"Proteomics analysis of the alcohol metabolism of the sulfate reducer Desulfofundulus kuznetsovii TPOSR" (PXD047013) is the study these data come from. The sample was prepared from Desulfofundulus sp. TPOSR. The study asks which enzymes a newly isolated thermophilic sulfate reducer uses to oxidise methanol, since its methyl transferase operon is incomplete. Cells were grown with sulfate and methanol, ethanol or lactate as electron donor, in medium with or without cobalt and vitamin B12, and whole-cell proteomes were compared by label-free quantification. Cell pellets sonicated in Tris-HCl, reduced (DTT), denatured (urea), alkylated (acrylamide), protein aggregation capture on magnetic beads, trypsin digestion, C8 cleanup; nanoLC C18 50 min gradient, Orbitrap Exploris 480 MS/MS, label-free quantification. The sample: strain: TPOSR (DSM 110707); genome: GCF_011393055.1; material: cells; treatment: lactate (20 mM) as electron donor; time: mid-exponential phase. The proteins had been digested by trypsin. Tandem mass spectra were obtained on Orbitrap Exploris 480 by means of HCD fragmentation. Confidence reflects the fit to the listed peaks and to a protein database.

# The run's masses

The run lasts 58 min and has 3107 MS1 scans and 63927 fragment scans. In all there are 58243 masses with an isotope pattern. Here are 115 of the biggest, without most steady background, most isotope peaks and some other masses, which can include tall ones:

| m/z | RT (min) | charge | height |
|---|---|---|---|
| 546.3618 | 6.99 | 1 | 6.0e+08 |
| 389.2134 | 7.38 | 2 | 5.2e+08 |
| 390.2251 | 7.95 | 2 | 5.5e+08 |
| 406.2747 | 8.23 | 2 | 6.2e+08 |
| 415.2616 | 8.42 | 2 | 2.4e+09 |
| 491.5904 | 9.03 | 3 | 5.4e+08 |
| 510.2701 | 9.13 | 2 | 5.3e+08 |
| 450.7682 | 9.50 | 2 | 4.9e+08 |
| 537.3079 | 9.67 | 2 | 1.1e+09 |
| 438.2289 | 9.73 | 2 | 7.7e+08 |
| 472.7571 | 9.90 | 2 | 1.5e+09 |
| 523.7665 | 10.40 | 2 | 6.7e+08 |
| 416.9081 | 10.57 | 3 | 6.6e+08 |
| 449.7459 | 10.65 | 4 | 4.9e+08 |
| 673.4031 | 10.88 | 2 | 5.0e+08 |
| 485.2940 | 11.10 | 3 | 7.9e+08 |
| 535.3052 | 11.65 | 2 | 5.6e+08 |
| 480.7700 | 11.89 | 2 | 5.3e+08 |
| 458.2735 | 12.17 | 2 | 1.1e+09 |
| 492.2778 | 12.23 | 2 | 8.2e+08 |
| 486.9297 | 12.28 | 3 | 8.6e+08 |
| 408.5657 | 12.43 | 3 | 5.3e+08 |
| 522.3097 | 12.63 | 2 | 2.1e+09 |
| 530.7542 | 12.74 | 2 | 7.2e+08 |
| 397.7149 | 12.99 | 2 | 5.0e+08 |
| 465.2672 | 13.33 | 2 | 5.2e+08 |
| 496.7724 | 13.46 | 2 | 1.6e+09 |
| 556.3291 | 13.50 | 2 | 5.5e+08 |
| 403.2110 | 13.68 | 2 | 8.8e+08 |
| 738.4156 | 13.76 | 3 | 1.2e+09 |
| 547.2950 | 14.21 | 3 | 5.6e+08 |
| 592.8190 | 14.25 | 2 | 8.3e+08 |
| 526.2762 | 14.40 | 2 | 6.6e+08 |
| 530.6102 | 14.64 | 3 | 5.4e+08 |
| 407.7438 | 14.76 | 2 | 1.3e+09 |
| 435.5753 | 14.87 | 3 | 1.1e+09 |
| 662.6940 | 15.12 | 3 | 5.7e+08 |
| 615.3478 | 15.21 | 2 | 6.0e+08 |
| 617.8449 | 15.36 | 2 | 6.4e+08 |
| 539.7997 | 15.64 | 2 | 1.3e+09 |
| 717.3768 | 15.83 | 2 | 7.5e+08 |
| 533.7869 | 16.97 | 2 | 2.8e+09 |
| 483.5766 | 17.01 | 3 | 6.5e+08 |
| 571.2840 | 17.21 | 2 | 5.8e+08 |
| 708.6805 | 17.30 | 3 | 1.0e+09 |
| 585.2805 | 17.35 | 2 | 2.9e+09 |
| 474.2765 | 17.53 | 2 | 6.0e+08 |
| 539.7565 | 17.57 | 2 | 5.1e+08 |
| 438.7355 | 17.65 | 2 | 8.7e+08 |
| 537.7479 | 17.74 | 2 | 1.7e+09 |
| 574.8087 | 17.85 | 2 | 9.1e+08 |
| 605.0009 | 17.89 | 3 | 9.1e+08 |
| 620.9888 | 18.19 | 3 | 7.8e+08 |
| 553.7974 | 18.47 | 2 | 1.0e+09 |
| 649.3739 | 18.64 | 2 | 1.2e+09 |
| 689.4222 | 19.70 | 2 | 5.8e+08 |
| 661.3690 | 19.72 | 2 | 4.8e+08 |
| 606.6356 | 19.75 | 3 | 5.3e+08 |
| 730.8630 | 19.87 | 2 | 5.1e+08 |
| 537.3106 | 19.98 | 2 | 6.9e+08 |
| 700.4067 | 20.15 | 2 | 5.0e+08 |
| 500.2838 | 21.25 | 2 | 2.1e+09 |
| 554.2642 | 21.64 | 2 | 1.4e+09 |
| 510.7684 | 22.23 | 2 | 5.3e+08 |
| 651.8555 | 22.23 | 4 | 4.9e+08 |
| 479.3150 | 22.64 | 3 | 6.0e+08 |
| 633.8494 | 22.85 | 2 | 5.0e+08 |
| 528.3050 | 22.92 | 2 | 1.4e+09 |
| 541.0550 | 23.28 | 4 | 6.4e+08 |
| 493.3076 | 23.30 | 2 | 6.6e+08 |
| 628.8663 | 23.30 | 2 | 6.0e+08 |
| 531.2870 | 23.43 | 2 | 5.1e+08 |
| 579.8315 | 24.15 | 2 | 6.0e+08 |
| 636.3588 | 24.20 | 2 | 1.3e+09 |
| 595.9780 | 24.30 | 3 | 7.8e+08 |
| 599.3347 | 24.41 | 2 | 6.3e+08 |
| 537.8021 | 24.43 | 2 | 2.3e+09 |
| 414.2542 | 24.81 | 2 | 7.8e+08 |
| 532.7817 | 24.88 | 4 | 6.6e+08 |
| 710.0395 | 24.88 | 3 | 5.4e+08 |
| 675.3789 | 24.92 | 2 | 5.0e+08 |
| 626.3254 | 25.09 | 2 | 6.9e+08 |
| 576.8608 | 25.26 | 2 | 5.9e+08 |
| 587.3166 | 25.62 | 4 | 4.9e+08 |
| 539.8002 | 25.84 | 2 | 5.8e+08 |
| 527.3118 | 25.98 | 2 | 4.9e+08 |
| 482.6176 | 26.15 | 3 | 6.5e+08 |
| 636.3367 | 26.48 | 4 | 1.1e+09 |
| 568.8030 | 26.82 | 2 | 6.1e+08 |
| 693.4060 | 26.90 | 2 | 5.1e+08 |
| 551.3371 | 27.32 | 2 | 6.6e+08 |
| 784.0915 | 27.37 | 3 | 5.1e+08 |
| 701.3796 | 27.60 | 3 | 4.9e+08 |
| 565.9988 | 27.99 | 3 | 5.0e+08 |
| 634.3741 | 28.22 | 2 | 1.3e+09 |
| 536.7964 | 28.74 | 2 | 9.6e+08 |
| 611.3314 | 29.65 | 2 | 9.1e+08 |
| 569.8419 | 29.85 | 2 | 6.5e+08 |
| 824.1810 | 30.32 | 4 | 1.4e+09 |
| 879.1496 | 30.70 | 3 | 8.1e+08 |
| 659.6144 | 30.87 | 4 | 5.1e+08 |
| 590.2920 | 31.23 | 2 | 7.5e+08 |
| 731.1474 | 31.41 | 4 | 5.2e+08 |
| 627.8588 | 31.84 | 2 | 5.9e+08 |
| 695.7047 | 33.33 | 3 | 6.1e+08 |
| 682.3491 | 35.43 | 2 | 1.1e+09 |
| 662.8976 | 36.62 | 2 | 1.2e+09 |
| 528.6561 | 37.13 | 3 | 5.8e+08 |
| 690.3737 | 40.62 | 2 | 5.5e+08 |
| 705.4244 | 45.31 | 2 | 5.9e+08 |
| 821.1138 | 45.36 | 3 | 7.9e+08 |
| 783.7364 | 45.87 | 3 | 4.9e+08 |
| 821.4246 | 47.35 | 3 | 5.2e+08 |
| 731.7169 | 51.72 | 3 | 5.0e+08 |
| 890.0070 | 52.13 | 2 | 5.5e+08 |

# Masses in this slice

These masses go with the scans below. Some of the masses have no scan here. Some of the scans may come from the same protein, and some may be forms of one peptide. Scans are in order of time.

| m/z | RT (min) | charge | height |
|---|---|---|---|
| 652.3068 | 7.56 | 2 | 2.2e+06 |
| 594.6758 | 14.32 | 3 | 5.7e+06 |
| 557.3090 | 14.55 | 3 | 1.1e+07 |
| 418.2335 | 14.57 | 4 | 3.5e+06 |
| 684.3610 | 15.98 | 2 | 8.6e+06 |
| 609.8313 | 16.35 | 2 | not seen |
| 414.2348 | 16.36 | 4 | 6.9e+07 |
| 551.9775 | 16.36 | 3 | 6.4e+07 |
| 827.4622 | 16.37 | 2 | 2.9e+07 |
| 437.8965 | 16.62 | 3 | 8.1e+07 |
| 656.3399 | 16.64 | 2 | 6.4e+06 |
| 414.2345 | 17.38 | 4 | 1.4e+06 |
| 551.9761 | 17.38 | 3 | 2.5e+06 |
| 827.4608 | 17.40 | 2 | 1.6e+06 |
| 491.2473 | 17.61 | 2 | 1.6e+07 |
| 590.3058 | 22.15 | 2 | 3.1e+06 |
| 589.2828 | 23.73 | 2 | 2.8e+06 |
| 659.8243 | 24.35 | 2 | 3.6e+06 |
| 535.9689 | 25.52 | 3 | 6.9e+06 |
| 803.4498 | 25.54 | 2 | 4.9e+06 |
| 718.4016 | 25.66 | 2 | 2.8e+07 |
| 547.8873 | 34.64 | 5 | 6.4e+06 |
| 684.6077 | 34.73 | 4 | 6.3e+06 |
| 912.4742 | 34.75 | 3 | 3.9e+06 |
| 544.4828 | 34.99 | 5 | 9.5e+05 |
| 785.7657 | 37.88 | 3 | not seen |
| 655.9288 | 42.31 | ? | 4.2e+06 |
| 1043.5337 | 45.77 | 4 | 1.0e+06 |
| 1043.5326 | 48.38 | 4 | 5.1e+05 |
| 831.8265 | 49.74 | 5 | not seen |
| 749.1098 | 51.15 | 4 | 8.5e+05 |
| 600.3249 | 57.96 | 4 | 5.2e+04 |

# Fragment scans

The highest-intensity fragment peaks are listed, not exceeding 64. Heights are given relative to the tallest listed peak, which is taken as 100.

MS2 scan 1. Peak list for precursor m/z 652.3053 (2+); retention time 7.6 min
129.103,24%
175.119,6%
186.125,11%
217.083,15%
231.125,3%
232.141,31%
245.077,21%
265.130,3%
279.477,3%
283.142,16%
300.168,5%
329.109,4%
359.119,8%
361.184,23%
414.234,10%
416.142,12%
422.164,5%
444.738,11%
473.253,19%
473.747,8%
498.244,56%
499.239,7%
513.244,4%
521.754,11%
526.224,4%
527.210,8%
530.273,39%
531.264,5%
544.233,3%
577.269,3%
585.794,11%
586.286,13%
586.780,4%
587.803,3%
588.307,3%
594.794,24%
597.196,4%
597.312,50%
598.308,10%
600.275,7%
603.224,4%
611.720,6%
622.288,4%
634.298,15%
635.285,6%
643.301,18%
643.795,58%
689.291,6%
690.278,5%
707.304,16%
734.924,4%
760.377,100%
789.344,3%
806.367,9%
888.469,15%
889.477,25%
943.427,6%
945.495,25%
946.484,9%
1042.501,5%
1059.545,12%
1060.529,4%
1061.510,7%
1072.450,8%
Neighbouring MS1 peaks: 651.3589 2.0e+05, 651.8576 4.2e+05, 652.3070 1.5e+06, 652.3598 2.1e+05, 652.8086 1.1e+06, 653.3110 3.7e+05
Assignment: DENGKYVHEGR
Match probability: 99%
Assignments:
y1 175.119
y2 232.141
y3 361.184
y4 498.244
y5 597.312
y6 760.377
y7 888.469
y7++ 444.738
y8 945.495
y8++ 473.253
y9 1059.545
y9++ 530.273
y10++ 594.794
b2 245.077
b3 359.119
b4 416.142
b5 544.233
b6 707.304
b7 806.367
b8 943.427
y9-NH3 1042.501
y9-NH3++ 521.754
y10-H2O++ 585.794
y10-NH3++ 586.286
b5-H2O 526.224
b5-NH3 527.210
b6-H2O 689.291
b6-NH3 690.278
b7-NH3 789.344
a2 217.083
prec-H2O++ 643.301
prec-NH3++ 643.795
int GK 186.125
int NGK 300.168

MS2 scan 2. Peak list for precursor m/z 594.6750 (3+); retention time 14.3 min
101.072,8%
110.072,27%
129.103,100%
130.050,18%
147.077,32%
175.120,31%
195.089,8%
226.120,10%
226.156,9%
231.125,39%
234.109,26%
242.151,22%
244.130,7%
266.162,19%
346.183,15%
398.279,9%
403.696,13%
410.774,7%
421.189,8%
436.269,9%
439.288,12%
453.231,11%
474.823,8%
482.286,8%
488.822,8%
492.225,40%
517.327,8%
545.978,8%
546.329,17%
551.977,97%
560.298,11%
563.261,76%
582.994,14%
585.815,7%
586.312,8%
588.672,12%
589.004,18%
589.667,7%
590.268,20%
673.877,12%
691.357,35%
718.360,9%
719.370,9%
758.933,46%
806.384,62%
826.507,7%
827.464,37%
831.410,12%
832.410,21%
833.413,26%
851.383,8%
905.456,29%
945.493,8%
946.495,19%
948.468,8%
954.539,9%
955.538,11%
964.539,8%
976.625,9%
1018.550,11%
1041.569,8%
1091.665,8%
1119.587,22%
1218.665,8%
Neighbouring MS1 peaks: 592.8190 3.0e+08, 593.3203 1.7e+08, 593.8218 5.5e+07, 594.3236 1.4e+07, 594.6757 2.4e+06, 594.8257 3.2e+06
Assignment: KHGLKVTLVDKAAMDR
Match probability: 99%
Assignments:
y1 175.120
y3 421.189
y4 492.225
y5 563.261
y6 691.357
y6++ 346.183
y7 806.384
y7++ 403.696
y8 905.456
y8++ 453.231
y9 1018.550
y10 1119.587
y10++ 560.298
y11 1218.665
y12++ 673.877
y14++ 758.933
y15++ 827.464
y15+++ 551.977
b2 266.162
b4 436.269
b8++ 439.288
b9 976.625
b9++ 488.822
b10 1091.665
b10++ 546.329
prec-H2O+++ 588.672
prec-NH3+++ 589.004
int HG 195.089
int DK 244.130
int GLKV 398.279
Imm-H 110.072

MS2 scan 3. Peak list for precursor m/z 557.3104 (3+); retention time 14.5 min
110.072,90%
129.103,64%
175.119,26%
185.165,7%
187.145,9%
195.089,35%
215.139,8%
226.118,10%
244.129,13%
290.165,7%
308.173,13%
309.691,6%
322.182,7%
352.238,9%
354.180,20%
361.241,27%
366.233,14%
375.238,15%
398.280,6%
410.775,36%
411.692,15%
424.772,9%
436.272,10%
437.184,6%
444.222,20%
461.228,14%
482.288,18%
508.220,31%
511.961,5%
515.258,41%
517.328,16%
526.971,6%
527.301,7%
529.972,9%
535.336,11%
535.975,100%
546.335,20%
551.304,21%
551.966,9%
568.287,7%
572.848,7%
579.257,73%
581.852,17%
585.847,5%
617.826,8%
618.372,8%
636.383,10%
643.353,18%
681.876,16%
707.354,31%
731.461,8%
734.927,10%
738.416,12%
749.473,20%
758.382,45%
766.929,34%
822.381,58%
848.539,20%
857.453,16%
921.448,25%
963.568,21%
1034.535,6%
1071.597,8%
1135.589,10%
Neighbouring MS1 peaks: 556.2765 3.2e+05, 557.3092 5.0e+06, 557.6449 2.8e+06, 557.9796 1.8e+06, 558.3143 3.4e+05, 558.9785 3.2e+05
Against scan 2, this peptide measures about 112.09 Da lighter. The peaks in common include scan 2's y1. Moved by the same mass, divided by the ion's charge: that scan's y6 to 579.257 (y5 here), y12++ to 617.826 (y11++ here).
Assignment: HGLKVTLVDKAAM(+15.99)DR
Match probability: 99%
Assignments:
y1 175.119
y3 437.184
y4 508.220
y5 579.257
y6 707.354
y6++ 354.180
y7 822.381
y7++ 411.692
y8 921.448
y8++ 461.228
y9 1034.535
y10 1135.589
y11++ 617.826
y12++ 681.876
y13++ 738.416
y14++ 766.929
b2 195.089
b3 308.173
b4 436.272
b5 535.336
b6 636.383
b7 749.473
b7++ 375.238
b8 848.539
b8++ 424.772
b9 963.568
b9++ 482.288
b10++ 546.335
b11++ 581.852
y4-CH4SO 444.222
y5-CH4SO 515.258
y6-CH4SO 643.353
y6-CH4SO++ 322.182
y7-CH4SO 758.382
y8-CH4SO 857.453
y14-CH4SO++ 734.927
b3-H2O 290.165
b5-H2O 517.328
b6-H2O 618.372
b6-H2O++ 309.691
b7-H2O 731.461
b7-H2O++ 366.233
b11-H2O++ 572.848
prec-CH4SO+++ 535.975
prec-H2O+++ 551.304
int TL-CO 187.145
int TL 215.139
int DK 244.129
int GLKV 398.280
Imm-H 110.072

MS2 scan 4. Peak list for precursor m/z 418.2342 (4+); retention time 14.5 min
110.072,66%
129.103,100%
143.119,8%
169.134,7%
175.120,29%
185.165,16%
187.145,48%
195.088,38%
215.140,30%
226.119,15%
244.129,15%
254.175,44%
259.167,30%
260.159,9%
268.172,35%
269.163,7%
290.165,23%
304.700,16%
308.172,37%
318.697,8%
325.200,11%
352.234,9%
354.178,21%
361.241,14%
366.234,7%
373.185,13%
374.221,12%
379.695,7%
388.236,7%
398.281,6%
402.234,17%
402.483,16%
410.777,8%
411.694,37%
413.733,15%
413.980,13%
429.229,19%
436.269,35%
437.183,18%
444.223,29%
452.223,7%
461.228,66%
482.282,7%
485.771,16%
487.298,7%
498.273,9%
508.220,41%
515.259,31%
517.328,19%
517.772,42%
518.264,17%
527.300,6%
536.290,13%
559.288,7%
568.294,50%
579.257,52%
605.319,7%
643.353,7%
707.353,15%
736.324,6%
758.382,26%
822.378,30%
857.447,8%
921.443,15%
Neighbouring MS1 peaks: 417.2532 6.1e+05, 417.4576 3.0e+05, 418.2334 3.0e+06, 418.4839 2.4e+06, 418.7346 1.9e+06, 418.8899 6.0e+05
The same neutral mass as scan 3, in a different charge state and at about the same time. Shared peaks include that scan's y4, y5, y6, y6++, y7, y7++, y8 and y8++.
Assignment: HGLKVTLVDKAAM(+15.99)DR
Match probability: 99%
Assignments:
y1 175.120
y3 437.183
y4 508.220
y5 579.257
y6 707.353
y6++ 354.178
y7 822.378
y7++ 411.694
y8 921.443
y8++ 461.228
y9++ 517.772
y10++ 568.294
b2 195.088
b3 308.172
b4 436.269
b5++ 268.172
b6++ 318.697
b9++ 482.282
b11+++ 388.236
y3-CH4SO 373.185
y4-CH4SO 444.223
y5-CH4SO 515.259
y6-CH4SO 643.353
y7-CH4SO 758.382
y7-CH4SO++ 379.695
y8-CH4SO 857.447
y8-CH4SO++ 429.229
y8-H2O++ 452.223
y9-CH4SO++ 485.771
y10-H2O++ 559.288
b3-H2O 290.165
b5-H2O 517.328
b5-H2O++ 259.167
b7-H2O++ 366.234
prec-CH4SO++++ 402.234
prec-H2O++++ 413.733
prec-NH3++++ 413.980
int TL-CO 187.145
int TL 215.140
int DK 244.129
int GLKV 398.281
Imm-H 110.072
prec-CH4SO++++ isotope 402.483

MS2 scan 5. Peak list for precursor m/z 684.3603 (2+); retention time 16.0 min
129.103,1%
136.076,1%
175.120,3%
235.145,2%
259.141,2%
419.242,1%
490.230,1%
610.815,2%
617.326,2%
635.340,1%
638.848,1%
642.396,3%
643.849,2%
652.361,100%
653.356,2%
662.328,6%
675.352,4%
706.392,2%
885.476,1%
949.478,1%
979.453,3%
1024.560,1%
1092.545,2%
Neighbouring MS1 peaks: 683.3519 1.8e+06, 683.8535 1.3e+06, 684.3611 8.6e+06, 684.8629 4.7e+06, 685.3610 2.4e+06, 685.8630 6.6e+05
Assignment: YVRQDLM(+15.99)GITR
Match probability: 99%
Assignments:
y1 175.120
y6 706.392
y8 949.478
b3 419.242
b5 662.328
b8 979.453
b8++ 490.230
b9 1092.545
y2-NH3 259.141
y6-CH4SO 642.396
y8-CH4SO 885.476
a2 235.145
prec-CH4SO++ 652.361
prec-H2O++ 675.352
Imm-Y 136.076

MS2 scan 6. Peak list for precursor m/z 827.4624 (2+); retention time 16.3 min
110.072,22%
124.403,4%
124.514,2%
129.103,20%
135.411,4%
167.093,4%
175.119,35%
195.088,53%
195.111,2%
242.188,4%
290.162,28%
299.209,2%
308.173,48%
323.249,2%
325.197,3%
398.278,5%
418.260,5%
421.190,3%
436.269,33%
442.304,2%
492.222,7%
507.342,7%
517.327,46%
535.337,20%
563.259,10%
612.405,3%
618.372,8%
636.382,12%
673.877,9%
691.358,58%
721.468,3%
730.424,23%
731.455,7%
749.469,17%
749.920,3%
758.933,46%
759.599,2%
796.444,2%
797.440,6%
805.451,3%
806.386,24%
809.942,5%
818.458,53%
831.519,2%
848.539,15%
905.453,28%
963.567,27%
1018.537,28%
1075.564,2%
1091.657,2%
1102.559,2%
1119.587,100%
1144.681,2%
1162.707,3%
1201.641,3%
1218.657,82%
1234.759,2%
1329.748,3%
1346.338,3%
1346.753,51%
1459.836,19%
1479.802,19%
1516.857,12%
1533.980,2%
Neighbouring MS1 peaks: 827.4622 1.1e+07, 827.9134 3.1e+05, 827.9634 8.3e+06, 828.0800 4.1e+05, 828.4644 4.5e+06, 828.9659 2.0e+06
Relative to scan 4, the neutral mass is about 16.00 Da lighter. Shared peaks include that scan's b2, b3, b4 and y1. Shifted by that mass: scan 4's y3 to 421.190, y4 to 492.222, y5 to 563.259, y6 to 691.358, y7 to 806.386.
Assignment: HGLKVTLVDKAAMDR
Match probability: 99%
Assignments:
y1 175.119
y3 421.190
y4 492.222
y5 563.259
y6 691.358
y7 806.386
y8 905.453
y9 1018.537
y10 1119.587
y11 1218.657
y12 1346.753
y12++ 673.877
y13 1459.836
y13++ 730.424
y14 1516.857
y14++ 758.933
b2 195.088
b3 308.173
b4 436.269
b5 535.337
b6 636.382
b7 749.469
b8 848.539
b9 963.567
b10 1091.657
b11 1162.707
b14 1479.802
y10-NH3 1102.559
y14-H2O++ 749.920
b3-H2O 290.162
b4-H2O 418.260
b5-H2O 517.327
b6-H2O 618.372
b7-H2O 731.455
b8-NH3 831.519
b11-H2O 1144.681
a2 167.093
a5 507.342
prec-H2O++ 818.458
int LK 242.188
int GLK 299.209
int GLKV 398.278
int LKVT 442.304
Imm-H 110.072

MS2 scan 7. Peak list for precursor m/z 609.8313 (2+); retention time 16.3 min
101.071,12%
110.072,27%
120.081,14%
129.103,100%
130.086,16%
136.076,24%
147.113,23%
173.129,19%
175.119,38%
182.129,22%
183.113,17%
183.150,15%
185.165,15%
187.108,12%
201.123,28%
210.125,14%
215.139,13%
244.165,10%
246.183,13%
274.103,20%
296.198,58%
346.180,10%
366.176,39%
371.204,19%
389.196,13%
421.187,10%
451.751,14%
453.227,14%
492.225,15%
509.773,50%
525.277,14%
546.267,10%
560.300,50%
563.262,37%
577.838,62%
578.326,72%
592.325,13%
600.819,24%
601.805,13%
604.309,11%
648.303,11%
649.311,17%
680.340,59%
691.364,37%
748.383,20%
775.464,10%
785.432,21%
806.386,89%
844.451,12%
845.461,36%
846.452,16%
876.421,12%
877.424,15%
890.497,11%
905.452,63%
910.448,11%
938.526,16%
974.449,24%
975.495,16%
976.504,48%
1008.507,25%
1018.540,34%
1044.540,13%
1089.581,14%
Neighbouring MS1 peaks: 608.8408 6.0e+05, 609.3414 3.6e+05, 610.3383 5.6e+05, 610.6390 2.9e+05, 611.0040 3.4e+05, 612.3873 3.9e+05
Relative to scan 6, the neutral mass is about 435.26 Da lighter. Recurring here: scan 6's y1, y3, y4, y5, y6, y7, y8 and y9. Shifted by that mass: scan 6's b6 to 201.123 (b2 here), b14 to 1044.540 (b10 here).
Assignment: VTLVDKAAMDR
Match probability: 99%
Assignments:
y1 175.119
y3 421.187
y4 492.225
y5 563.262
y6 691.364
y6++ 346.180
y7 806.386
y8 905.452
y8++ 453.227
y9 1018.540
y9++ 509.773
y10++ 560.300
b2 201.123
b10 1044.540
b2-H2O 183.113
b3-H2O 296.198
a2 173.129
prec-H2O++ 600.819

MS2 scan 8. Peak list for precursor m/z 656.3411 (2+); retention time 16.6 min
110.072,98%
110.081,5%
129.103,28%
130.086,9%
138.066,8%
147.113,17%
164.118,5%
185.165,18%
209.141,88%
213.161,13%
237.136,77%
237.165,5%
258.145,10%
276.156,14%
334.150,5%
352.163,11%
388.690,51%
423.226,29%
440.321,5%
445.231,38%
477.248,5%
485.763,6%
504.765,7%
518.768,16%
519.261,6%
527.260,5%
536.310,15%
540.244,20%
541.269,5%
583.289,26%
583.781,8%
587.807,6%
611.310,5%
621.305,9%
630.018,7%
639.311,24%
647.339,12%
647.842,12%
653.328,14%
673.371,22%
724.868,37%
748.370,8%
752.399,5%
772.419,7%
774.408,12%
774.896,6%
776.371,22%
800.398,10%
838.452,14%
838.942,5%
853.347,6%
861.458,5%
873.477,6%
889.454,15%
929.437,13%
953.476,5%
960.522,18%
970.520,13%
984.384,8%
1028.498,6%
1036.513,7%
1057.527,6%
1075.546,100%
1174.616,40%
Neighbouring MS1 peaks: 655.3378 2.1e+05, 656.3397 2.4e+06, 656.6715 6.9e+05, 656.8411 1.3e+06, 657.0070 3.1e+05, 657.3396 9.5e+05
Assignment: HVDSTVHLFEK
Match probability: 99%
Assignments:
y1 147.113
y2 276.156
y3 423.226
y4 536.310
y5 673.371
y7 873.477
y8 960.522
y9 1075.546
y10 1174.616
y10++ 587.807
b2 237.136
b3 352.163
b5 540.244
b6 639.311
b7 776.371
b7++ 388.690
b8 889.454
b8++ 445.231
b9 1036.513
b9++ 518.768
b10++ 583.289
y1-H2O 129.103
y1-NH3 130.086
y2-H2O 258.145
y9-H2O 1057.527
b3-H2O 334.150
b6-H2O 621.305
a2 209.141
a8 861.458
prec-H2O++ 647.339
int HLFE 527.260
Imm-H 110.072
prec-H2O++ isotope 647.842

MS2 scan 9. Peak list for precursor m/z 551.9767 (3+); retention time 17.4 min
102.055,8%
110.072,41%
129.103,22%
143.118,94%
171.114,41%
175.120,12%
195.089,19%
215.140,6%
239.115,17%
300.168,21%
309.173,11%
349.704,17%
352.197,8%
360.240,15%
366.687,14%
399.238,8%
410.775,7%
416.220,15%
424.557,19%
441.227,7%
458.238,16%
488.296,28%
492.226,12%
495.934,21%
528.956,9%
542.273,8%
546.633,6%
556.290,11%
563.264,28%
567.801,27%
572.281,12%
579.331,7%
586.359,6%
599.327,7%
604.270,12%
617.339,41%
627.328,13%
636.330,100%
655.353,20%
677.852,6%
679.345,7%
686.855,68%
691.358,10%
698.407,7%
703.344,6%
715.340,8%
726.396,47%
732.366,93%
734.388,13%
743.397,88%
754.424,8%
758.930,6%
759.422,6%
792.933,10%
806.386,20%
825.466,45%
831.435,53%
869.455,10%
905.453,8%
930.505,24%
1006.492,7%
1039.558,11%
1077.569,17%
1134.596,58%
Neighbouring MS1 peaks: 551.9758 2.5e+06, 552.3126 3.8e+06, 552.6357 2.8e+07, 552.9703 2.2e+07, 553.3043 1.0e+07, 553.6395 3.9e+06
The same neutral mass as scan 6, at another charge. Shared peaks include scan 6's b2, y1, y4, y5, y6, y7, y8 and y14++.
Assignment: HGLKVTLVDKAAMDR
Match probability: 90%
Assignments:
y1 175.120
y4 492.226
y5 563.264
y6 691.358
y7 806.386
y8 905.453
y14++ 758.930
b2 195.089
Imm-H 110.072
Likely also present: AVLTHGFVVDEQGRK/3 at m/z 552.63, with b2 171.114, y4 488.296, b6 579.331, y5 617.339, b7 726.396, y6 732.366, b8 825.466, y7 831.435, y8 930.505, b10 1039.558, y9 1077.569, y10 1134.596

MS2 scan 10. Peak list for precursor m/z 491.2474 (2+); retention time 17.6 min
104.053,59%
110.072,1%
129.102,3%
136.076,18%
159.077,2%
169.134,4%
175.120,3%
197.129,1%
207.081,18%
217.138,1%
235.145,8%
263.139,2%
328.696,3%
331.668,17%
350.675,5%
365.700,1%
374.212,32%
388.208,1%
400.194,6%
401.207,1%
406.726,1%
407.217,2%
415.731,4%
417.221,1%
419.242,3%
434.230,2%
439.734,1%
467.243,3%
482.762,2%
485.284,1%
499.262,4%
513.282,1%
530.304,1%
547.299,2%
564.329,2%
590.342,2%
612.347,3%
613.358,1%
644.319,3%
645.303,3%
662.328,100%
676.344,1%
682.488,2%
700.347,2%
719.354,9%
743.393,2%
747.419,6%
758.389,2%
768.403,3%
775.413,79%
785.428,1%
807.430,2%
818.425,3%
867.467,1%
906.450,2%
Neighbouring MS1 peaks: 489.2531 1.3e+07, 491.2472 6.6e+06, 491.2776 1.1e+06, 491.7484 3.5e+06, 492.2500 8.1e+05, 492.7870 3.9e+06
Assignment: YVRQDLMG
Match probability: 99%
Assignments:
y2 207.081
y6 719.354
y7 818.425
b2 263.139
b3 419.242
b4 547.299
b5 662.328
b5++ 331.668
b6 775.413
b6++ 388.208
b7 906.450
b5-H2O 644.319
b5-NH3 645.303
b6-NH3 758.389
a2 235.145
a6 747.419
int RQD 400.194
int VRQD 499.262
int RQDL 513.282
Imm-M 104.053
Imm-Y 136.076

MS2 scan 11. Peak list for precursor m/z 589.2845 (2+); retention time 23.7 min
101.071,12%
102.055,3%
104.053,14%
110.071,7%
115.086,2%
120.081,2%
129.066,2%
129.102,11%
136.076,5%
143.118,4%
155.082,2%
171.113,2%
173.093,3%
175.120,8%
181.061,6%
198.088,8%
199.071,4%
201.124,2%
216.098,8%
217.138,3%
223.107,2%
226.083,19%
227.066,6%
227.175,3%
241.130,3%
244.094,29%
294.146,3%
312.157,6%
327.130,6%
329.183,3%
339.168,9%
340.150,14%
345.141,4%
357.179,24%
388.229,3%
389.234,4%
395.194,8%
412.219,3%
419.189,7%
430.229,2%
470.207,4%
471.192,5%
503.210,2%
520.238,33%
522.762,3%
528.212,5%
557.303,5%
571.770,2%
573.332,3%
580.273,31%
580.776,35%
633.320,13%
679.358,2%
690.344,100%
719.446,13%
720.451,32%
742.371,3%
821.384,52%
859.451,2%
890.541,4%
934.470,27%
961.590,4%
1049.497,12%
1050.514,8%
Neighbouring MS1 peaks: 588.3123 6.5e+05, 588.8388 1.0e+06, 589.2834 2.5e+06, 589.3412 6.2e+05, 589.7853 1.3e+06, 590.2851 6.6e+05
Assignment: QDLMGITRED
Match probability: 99%
Assignments:
y3 419.189
y4 520.238
y5 633.320
y6 690.344
y7 821.384
y8 934.470
y9 1049.497
b2 244.094
b3 357.179
b9++ 522.762
y4-NH3 503.210
b2-H2O 226.083
b2-NH3 227.066
b3-H2O 339.168
b3-NH3 340.150
b4-H2O 470.207
b4-NH3 471.192
b5-NH3 528.212
a1 101.071
a2 216.098
a3 329.183
prec-H2O++ 580.273
int GI-CO 143.118
int GI 171.113
Imm-E 102.055
Imm-M 104.053
prec-H2O++ isotope 580.776

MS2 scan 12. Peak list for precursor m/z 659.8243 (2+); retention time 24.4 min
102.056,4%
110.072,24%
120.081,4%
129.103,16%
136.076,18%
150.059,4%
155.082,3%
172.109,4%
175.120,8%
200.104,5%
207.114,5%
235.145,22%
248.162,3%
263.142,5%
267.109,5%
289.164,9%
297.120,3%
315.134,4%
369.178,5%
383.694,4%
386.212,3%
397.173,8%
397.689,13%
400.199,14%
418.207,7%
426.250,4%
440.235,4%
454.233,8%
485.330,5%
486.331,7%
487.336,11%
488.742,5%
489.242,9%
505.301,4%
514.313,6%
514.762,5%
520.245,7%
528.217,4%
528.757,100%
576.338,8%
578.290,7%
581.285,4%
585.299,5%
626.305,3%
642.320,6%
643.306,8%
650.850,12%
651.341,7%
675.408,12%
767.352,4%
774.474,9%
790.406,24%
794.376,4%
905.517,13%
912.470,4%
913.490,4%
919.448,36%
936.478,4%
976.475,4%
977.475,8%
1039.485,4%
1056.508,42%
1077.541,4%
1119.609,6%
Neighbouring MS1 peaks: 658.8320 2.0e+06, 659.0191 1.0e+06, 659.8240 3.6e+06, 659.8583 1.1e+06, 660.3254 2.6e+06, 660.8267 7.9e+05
Assignment: YVHEGRWQIM
Match probability: 99%
Assignments:
y1 150.059
y6 790.406
y7 919.448
y9++ 578.290
b2 263.142
b3 400.199
b8 1056.508
b8++ 528.757
b9++ 585.299
b8-NH3 1039.485
b8-NH3++ 520.245
a2 235.145
int HE 267.109
Imm-E 102.056
Imm-H 110.072
Imm-Y 136.076

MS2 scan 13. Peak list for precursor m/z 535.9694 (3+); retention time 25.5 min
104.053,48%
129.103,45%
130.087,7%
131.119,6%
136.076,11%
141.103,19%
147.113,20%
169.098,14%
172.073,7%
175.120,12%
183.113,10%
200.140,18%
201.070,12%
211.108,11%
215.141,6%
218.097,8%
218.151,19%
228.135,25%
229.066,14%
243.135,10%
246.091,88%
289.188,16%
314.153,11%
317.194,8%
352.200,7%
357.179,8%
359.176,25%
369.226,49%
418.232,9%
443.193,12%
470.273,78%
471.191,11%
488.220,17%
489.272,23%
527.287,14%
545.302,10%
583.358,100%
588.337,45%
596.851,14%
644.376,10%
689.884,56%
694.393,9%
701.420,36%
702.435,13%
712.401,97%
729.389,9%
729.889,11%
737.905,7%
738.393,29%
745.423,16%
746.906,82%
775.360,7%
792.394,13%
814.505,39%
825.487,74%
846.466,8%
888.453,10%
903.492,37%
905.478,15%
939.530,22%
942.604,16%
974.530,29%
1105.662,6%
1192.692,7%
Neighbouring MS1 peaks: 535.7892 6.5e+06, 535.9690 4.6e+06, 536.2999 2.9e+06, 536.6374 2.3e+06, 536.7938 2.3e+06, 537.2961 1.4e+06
Assignment: INGESYKIIVAEAAK
Match probability: 99%
Assignments:
y1 147.113
y2 218.151
y3 289.188
y4 418.232
y5 489.272
y6 588.337
y7 701.420
y8 814.505
y9 942.604
y10 1105.662
y11 1192.692
y11++ 596.851
y13++ 689.884
y14++ 746.906
b2 228.135
b7 792.394
b8 905.478
y1-H2O 129.103
y1-NH3 130.087
y14-H2O++ 737.905
y14-NH3++ 738.393
b2-NH3 211.108
b7-NH3 775.360
b8-NH3 888.453
a2 200.140
Imm-Y 136.076

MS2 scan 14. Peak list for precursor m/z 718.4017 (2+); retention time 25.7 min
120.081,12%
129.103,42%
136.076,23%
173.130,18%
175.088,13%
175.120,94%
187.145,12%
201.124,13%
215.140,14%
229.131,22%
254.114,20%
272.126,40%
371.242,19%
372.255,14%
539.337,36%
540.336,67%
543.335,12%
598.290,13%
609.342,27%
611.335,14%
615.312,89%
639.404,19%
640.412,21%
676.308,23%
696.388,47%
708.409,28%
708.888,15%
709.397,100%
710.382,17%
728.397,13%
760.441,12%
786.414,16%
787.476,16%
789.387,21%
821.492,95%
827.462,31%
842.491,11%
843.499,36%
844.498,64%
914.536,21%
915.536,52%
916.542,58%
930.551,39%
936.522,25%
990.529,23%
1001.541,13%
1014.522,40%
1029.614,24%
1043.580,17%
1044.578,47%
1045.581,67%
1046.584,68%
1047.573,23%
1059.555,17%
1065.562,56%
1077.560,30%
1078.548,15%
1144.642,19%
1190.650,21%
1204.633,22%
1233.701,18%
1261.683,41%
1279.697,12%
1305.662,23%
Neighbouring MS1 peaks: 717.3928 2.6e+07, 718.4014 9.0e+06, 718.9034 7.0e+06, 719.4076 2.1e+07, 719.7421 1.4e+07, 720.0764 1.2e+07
Assignment: ITREDLVYSIAR
Match probability: 99%
Assignments:
y1 175.120
y5 609.342
y6 708.409
y7 821.492
y8 936.522
y9 1065.562
y10++ 611.335
b2 215.140
b3 371.242
b5 615.312
b6 728.397
b7 827.462
b8 990.529
b9 1077.560
b10 1190.650
b11 1261.683
y2-NH3 229.131
y10-NH3 1204.633
b5-NH3 598.290
b6-H2O 710.382
b9-H2O 1059.555
a2 187.145
prec-H2O++ 709.397
int SI-CO 173.130
int SI 201.124
Imm-Y 136.076

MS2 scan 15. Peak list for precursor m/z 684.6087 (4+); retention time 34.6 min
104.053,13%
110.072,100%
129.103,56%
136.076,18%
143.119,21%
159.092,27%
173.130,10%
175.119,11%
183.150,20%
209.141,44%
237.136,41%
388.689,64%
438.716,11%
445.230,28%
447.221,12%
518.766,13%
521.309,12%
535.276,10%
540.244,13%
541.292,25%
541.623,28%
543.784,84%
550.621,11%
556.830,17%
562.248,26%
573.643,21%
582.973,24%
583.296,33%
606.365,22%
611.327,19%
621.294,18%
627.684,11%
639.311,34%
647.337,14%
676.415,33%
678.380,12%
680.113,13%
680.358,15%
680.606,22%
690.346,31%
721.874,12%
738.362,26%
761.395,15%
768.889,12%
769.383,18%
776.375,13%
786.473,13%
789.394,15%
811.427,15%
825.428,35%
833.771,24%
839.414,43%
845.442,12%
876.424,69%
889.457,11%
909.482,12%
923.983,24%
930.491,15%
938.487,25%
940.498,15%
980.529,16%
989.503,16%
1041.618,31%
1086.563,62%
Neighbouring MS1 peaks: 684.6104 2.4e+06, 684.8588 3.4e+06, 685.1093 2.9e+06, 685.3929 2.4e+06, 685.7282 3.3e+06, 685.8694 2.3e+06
Against scan 8, the neutral mass is about 1423.74 Da heavier. The peaks in common include scan 8's b2, b5, b6, b7, b7++, b8, b8++ and b9++.
Assignment: HVDSTVHLFEKWGLPIWKDENGK
Match probability: 99%
Assignments:
y4 447.221
y5 562.248
y6 690.346
y7 876.424
y7++ 438.716
y8 989.503
y9 1086.563
y9++ 543.784
y12++ 721.874
y15++ 923.983
y16++ 980.529
y21+++ 833.771
b2 237.136
b5 540.244
b6 639.311
b7 776.375
b7++ 388.689
b8 889.457
b8++ 445.230
b9++ 518.766
b11++ 647.337
b13++ 768.889
b14++ 825.428
b14+++ 550.621
b15+++ 582.973
b16++ 930.491
y1-H2O 129.103
y9-NH3++ 535.276
b6-H2O 621.294
a2 209.141
prec-NH3++++ 680.358
Imm-H 110.072
Imm-W 159.092
prec-NH3++++ isotope 680.606

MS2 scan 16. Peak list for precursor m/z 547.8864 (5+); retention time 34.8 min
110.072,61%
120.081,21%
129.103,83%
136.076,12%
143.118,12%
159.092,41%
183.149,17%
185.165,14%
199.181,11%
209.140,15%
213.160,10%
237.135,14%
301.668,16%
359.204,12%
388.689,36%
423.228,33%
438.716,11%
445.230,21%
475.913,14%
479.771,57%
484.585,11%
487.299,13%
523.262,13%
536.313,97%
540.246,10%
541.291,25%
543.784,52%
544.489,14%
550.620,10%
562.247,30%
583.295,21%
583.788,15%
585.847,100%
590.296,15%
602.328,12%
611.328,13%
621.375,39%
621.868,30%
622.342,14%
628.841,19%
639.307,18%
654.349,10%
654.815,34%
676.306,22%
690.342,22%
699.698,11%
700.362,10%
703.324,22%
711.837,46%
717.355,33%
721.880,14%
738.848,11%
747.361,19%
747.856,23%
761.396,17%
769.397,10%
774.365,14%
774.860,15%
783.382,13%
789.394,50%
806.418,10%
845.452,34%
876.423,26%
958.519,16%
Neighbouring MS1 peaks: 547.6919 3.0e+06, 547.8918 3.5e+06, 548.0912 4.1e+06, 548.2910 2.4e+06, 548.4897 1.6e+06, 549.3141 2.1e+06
Same neutral mass as scan 15, in a different charge state and at about the same time. Shared peaks include that scan's b8++, b14+++, y5, y6, y7, y7++, y9++ and y12++.
Assignment: HVDSTVHLFEKWGLPIWKDENGK
Match probability: 99%
Assignments:
y5 562.247
y6 690.342
y7 876.423
y7++ 438.716
y9++ 543.784
y11++ 628.841
y12++ 721.880
y17+++ 699.698
b2 237.135
b5 540.246
b6 639.307
b7++ 388.689
b8++ 445.230
b14+++ 550.620
y1-H2O 129.103
a2 209.140
Imm-H 110.072
Imm-F 120.081
Imm-W 159.092
Likely also present: RPDGSYIKFDENAAVIIKDDKSPR/5 at m/z 547.69, with y3 359.204, y4 487.299, y5 602.328, b6 676.306, y6 717.355, b7 789.394, y7 845.452

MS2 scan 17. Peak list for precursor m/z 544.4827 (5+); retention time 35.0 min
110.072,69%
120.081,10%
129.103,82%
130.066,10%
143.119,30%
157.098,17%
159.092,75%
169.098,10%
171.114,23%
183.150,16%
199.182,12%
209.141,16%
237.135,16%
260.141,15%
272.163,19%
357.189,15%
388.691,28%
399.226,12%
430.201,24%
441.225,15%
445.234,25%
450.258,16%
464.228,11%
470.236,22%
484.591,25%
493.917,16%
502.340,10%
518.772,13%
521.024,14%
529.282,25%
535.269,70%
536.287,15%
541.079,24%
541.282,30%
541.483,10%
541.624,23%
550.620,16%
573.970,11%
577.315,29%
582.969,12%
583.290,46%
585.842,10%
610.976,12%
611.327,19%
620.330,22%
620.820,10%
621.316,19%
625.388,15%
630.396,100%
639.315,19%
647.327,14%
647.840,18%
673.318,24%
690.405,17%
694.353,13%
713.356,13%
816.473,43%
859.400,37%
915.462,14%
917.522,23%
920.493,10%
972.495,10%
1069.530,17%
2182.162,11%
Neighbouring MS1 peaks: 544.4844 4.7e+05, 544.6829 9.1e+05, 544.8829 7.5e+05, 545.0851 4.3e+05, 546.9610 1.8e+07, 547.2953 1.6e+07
Compared with scan 16, the neutral mass is about 17.02 Da lighter. Shared peaks include that scan's b2, b6, b7++, b8++ and b14+++. Shifted by that mass, divided by the ion's charge: that scan's y6 to 673.318, y7 to 859.400, y9++ to 535.269, y11++ to 620.330, y12++ to 713.356.
Assignment: HVDSTVHLFEKWGLPIWKDEN(-17.03)GK
Match probability: 60%
Assignments:
y4 430.201
y6 673.318
y7 859.400
y8 972.495
y9 1069.530
y9++ 535.269
y11++ 620.330
y12++ 713.356
y15++ 915.462
b2 237.135
b6 639.315
b7++ 388.691
b8++ 445.234
b9++ 518.772
b10++ 583.290
b11++ 647.327
b12+++ 493.917
b14+++ 550.620
b15+++ 582.969
y1-H2O 129.103
y11-H2O++ 611.327
a2 209.141
prec-NH3^5 541.079
int GL-CO 143.119
int GL 171.114
Imm-H 110.072
Imm-F 120.081
Imm-W 159.092
prec-NH3^5 isotope 541.282
prec-NH3^5 2nd isotope 541.483

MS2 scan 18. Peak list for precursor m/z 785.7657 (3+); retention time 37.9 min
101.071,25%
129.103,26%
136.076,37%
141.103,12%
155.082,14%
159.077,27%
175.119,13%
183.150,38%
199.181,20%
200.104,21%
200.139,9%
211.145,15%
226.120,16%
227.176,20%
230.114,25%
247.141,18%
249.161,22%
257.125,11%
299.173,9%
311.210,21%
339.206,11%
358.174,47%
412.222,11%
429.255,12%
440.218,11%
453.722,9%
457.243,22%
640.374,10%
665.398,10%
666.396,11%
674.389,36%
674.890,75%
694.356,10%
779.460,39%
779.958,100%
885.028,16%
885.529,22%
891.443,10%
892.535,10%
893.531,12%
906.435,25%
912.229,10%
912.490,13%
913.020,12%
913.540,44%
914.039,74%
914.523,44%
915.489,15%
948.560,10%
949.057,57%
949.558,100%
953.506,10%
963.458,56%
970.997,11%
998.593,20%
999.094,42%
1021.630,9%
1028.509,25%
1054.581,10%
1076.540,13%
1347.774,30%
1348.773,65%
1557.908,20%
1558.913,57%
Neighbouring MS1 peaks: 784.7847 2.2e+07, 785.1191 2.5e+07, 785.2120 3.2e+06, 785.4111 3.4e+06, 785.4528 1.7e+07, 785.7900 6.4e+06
Assignment: IIVAEAAKNALNALGPDNIYER
Match probability: 90%
Assignments:
y1 175.119
y5 694.356
y7 906.435
y7++ 453.722
y8 963.458
y9 1076.540
y17++ 915.489
b2 227.176
b13++ 640.374
y18-H2O++ 970.997
b9-H2O 892.535
a2 199.181
Imm-Y 136.076

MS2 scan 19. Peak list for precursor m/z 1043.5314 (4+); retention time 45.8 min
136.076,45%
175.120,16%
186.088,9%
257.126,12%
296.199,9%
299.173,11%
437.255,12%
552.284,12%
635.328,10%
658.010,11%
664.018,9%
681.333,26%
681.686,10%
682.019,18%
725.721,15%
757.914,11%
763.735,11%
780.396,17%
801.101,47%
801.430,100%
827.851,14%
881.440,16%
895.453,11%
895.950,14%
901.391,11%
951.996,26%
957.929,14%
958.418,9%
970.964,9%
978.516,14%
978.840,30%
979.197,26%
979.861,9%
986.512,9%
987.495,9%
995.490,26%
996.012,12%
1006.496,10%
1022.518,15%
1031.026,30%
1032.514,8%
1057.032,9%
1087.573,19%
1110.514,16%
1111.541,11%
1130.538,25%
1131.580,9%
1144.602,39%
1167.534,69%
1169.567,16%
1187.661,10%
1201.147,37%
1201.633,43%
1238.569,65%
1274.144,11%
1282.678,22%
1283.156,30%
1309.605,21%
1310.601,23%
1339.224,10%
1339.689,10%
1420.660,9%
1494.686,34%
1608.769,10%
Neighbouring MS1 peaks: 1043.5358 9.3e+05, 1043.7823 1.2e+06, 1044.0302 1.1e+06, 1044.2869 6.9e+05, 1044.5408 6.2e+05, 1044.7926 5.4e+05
Assignment: VTLVDKAAM(+15.99)DRSGAVAMGLSAINLYIGQAAGDNTVEDYVR
Match probability: 80%
Also possible: VTLVDKAAMDRSGAVAM(+15.99)GLSAINLYIGQAAGDNTVEDYVR - 20%
Too few site-determining ions to place the modification firmly.
Assignments (top candidate):
y1 175.120
y3 437.255
y4 552.284
y5 681.333
y6 780.396
y7 881.440
y8 995.490
y9 1110.514
y10 1167.534
y11 1238.569
y12 1309.605
y14 1494.686
b16++ 801.430
b18++ 895.453
b19++ 951.996
b20+++ 664.018
b21++ 1031.026
b22++ 1087.573
b23++ 1144.602
b24++ 1201.147
b24+++ 801.101
b25++ 1282.678
b26++ 1339.224
b29+++ 978.516
y13-NH3 1420.660
b3-H2O 296.199
b20-H2O++ 986.512
b21-NH3++ 1022.518
b25-NH3++ 1274.144
int GQ 186.088
int GQA 257.126
int AIN 299.173
Imm-Y 136.076
b18++ isotope 895.950
y12 isotope 1310.601

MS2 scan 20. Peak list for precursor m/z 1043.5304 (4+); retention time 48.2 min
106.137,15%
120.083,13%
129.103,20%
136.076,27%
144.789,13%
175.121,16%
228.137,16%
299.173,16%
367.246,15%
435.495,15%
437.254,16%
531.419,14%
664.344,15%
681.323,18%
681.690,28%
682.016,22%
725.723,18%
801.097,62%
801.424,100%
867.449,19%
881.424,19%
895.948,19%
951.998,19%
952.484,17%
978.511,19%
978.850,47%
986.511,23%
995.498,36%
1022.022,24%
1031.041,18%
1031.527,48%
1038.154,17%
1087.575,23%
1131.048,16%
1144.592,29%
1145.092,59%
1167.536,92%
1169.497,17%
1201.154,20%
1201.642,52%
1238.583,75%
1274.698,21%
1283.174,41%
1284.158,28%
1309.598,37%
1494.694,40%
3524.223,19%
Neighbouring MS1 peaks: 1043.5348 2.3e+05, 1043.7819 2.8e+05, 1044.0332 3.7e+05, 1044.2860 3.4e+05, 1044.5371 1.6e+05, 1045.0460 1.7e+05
Assignment: VTLVDKAAM(+15.99)DRSGAVAMGLSAINLYIGQAAGDNTVEDYVR
Match probability: 90%
Assignments:
y1 175.121
y3 437.254
y5 681.323
y7 881.424
y8 995.498
y10 1167.536
y11 1238.583
y12 1309.598
y14 1494.694
b16++ 801.424
b19++ 951.998
b21++ 1031.041
b22++ 1087.575
b23++ 1144.592
b24++ 1201.154
b24+++ 801.097
b29+++ 978.511
b20-H2O++ 986.511
b21-H2O++ 1022.022
int IN 228.137
int AIN 299.173
Imm-Y 136.076
b29+++ isotope 978.850
b23++ isotope 1145.092

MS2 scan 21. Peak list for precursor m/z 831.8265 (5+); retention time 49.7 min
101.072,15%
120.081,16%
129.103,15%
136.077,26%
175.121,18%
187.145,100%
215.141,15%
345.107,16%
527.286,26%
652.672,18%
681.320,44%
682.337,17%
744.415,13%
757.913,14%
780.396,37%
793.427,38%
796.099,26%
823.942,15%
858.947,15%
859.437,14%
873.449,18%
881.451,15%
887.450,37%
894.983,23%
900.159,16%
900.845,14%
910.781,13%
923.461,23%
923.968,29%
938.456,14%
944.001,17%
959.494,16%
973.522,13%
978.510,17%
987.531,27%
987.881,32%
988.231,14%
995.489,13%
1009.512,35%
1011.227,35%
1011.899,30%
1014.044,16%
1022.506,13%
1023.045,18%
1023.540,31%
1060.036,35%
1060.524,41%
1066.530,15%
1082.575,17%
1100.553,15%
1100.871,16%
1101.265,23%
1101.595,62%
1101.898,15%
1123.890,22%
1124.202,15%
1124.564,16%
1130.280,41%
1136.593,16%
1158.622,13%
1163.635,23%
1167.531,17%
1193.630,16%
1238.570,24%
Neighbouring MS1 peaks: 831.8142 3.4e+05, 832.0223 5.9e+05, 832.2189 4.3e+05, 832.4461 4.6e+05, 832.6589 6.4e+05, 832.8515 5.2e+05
Against scan 20, the neutral mass is about 16.00 Da lighter. Shared peaks include scan 20's y1, y5, y8, y10 and y11. Shifted by that mass, divided by the ion's charge: that scan's b16++ to 793.427, b19++ to 944.001, b21++ to 1023.045, b23++ to 1136.593.
Assignment: VTLVDKAAMDRSGAVAMGLSAINLYIGQAAGDNTVEDYVR
Match probability: 90%
Assignments:
y1 175.121
y5 681.320
y6 780.396
y7 881.451
y8 995.489
y10 1167.531
y11 1238.570
b15++ 757.913
b16++ 793.427
b17++ 858.947
b18++ 887.450
b19++ 944.001
b20++ 987.531
b21++ 1023.045
b23++ 1136.593
b20-H2O++ 978.510
b21-H2O++ 1014.044
Imm-Q 101.072
Imm-Y 136.077
b21++ isotope 1023.540

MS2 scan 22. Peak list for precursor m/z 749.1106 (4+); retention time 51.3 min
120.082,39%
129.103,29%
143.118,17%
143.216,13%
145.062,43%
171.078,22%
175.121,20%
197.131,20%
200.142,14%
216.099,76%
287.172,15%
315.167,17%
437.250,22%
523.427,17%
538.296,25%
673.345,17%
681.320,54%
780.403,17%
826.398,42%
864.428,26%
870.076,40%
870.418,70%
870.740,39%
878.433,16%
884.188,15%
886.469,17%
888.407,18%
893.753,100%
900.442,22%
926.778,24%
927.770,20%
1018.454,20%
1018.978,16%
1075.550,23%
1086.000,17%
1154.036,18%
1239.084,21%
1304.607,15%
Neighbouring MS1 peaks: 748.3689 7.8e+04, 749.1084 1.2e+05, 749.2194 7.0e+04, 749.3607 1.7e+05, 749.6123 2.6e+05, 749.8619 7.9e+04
Assignment: SGAVAMGLSAINLYIGQAAGDNTVEDYVR, carrying a potassium ion in place of a proton (+37.956 Da) at an undetermined site
Match probability: 40%
Assignments:
y1 175.121
y3 437.250
y5 681.320
y6 780.403
y18++ 1018.454
y21++ 1154.036
y23++ 1239.084
y24++ 1304.607
b2 145.062
b3 216.099
b4 315.167
a4 287.172

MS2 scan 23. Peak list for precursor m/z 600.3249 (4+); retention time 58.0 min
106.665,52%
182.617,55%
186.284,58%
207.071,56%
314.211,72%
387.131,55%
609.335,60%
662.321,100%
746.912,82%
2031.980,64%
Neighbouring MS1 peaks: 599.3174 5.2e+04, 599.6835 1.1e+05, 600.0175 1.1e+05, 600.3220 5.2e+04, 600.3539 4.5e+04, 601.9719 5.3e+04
Assignment: YVRQDLMGITREDLVYSIAR
Match probability: 60%
Assignments:
y5 609.335
y13++ 746.912
b5 662.321

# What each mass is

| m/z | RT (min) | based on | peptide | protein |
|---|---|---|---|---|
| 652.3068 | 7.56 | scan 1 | DENGKYVHEGR | Adenylylsulfate reductase subunit A (A0A1M6L506) |
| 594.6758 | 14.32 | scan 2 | KHGLKVTLVDKAAMDR | Adenylylsulfate reductase subunit A (A0A1M6L506) |
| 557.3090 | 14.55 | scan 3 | HGLKVTLVDKAAM(+15.99)DR | Adenylylsulfate reductase subunit A (A0A1M6L506) |
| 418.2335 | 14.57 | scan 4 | HGLKVTLVDKAAM(+15.99)DR | Adenylylsulfate reductase subunit A (A0A1M6L506) |
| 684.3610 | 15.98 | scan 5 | YVRQDLM(+15.99)GITR | Adenylylsulfate reductase subunit A (A0A1M6L506) |
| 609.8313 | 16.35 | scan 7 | VTLVDKAAMDR | Adenylylsulfate reductase subunit A (A0A1M6L506) |
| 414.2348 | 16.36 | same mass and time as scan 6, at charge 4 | HGLKVTLVDKAAMDR | Adenylylsulfate reductase subunit A (A0A1M6L506) |
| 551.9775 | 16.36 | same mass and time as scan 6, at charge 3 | HGLKVTLVDKAAMDR | Adenylylsulfate reductase subunit A (A0A1M6L506) |
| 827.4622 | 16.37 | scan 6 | HGLKVTLVDKAAMDR | Adenylylsulfate reductase subunit A (A0A1M6L506) |
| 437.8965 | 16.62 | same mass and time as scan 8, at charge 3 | HVDSTVHLFEK | Adenylylsulfate reductase subunit A (A0A1M6L506) |
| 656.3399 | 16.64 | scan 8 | HVDSTVHLFEK | Adenylylsulfate reductase subunit A (A0A1M6L506) |
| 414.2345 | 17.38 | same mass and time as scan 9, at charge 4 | HGLKVTLVDKAAMDR | Adenylylsulfate reductase subunit A (A0A1M6L506) |
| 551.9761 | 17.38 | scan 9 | HGLKVTLVDKAAMDR | Adenylylsulfate reductase subunit A (A0A1M6L506) |
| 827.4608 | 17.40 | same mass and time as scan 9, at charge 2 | HGLKVTLVDKAAMDR | Adenylylsulfate reductase subunit A (A0A1M6L506) |
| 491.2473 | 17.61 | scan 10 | YVRQDLMG | Adenylylsulfate reductase subunit A (A0A1M6L506) |
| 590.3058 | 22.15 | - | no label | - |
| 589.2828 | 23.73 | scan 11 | QDLMGITRED | Adenylylsulfate reductase subunit A (A0A1M6L506) |
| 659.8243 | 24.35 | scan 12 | YVHEGRWQIM | Adenylylsulfate reductase subunit A (A0A1M6L506) |
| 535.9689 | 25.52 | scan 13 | INGESYKIIVAEAAK | Adenylylsulfate reductase subunit A (A0A1M6L506) |
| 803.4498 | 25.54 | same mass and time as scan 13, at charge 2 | INGESYKIIVAEAAK | Adenylylsulfate reductase subunit A (A0A1M6L506) |
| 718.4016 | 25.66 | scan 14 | ITREDLVYSIAR | Adenylylsulfate reductase subunit A (A0A1M6L506) |
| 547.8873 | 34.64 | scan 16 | HVDSTVHLFEKWGLPIWKDENGK | Adenylylsulfate reductase subunit A (A0A1M6L506) |
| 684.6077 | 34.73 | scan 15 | HVDSTVHLFEKWGLPIWKDENGK | Adenylylsulfate reductase subunit A (A0A1M6L506) |
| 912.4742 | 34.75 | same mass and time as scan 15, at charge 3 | HVDSTVHLFEKWGLPIWKDENGK | Adenylylsulfate reductase subunit A (A0A1M6L506) |
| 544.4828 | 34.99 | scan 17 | HVDSTVHLFEKWGLPIWKDEN(-17.03)GK (uncertain) | Adenylylsulfate reductase subunit A (A0A1M6L506), if the peptide is right |
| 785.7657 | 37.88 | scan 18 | IIVAEAAKNALNALGPDNIYER | Adenylylsulfate reductase subunit A (A0A1M6L506) |
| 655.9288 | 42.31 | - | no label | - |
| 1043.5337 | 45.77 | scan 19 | VTLVDKAAM(+15.99)DRSGAVAMGLSAINLYIGQAAGDNTVEDYVR (site uncertain) | Adenylylsulfate reductase subunit A (A0A1M6L506) |
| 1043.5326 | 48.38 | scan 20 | VTLVDKAAM(+15.99)DRSGAVAMGLSAINLYIGQAAGDNTVEDYVR | Adenylylsulfate reductase subunit A (A0A1M6L506) |
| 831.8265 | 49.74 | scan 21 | VTLVDKAAMDRSGAVAMGLSAINLYIGQAAGDNTVEDYVR | Adenylylsulfate reductase subunit A (A0A1M6L506) |
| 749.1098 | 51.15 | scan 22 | SGAVAMGLSAINLYIGQAAGDNTVEDYVR with a potassium ion in place of a proton (+37.956 Da) (unlocalised) (only a guess) | Adenylylsulfate reductase subunit A (A0A1M6L506), if the peptide is right |
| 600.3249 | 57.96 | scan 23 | YVRQDLMGITREDLVYSIAR (uncertain) | Adenylylsulfate reductase subunit A (A0A1M6L506), if the peptide is right |

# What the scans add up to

- Scans 1, 2, 3, 4, 5, 6, 7, 8, 9, 10, 11, 12, 13, 14, 15, 16, 18, 19, 20 and 21: 14 peptides of Adenylylsulfate reductase subunit A (SAMN02745219_03058, A0A1M6L506, Desulfofundulus thermosubterraneus). These scans cover residues 35-161 of its 627 residues. Scans 17, 22 and 23 may belong here too.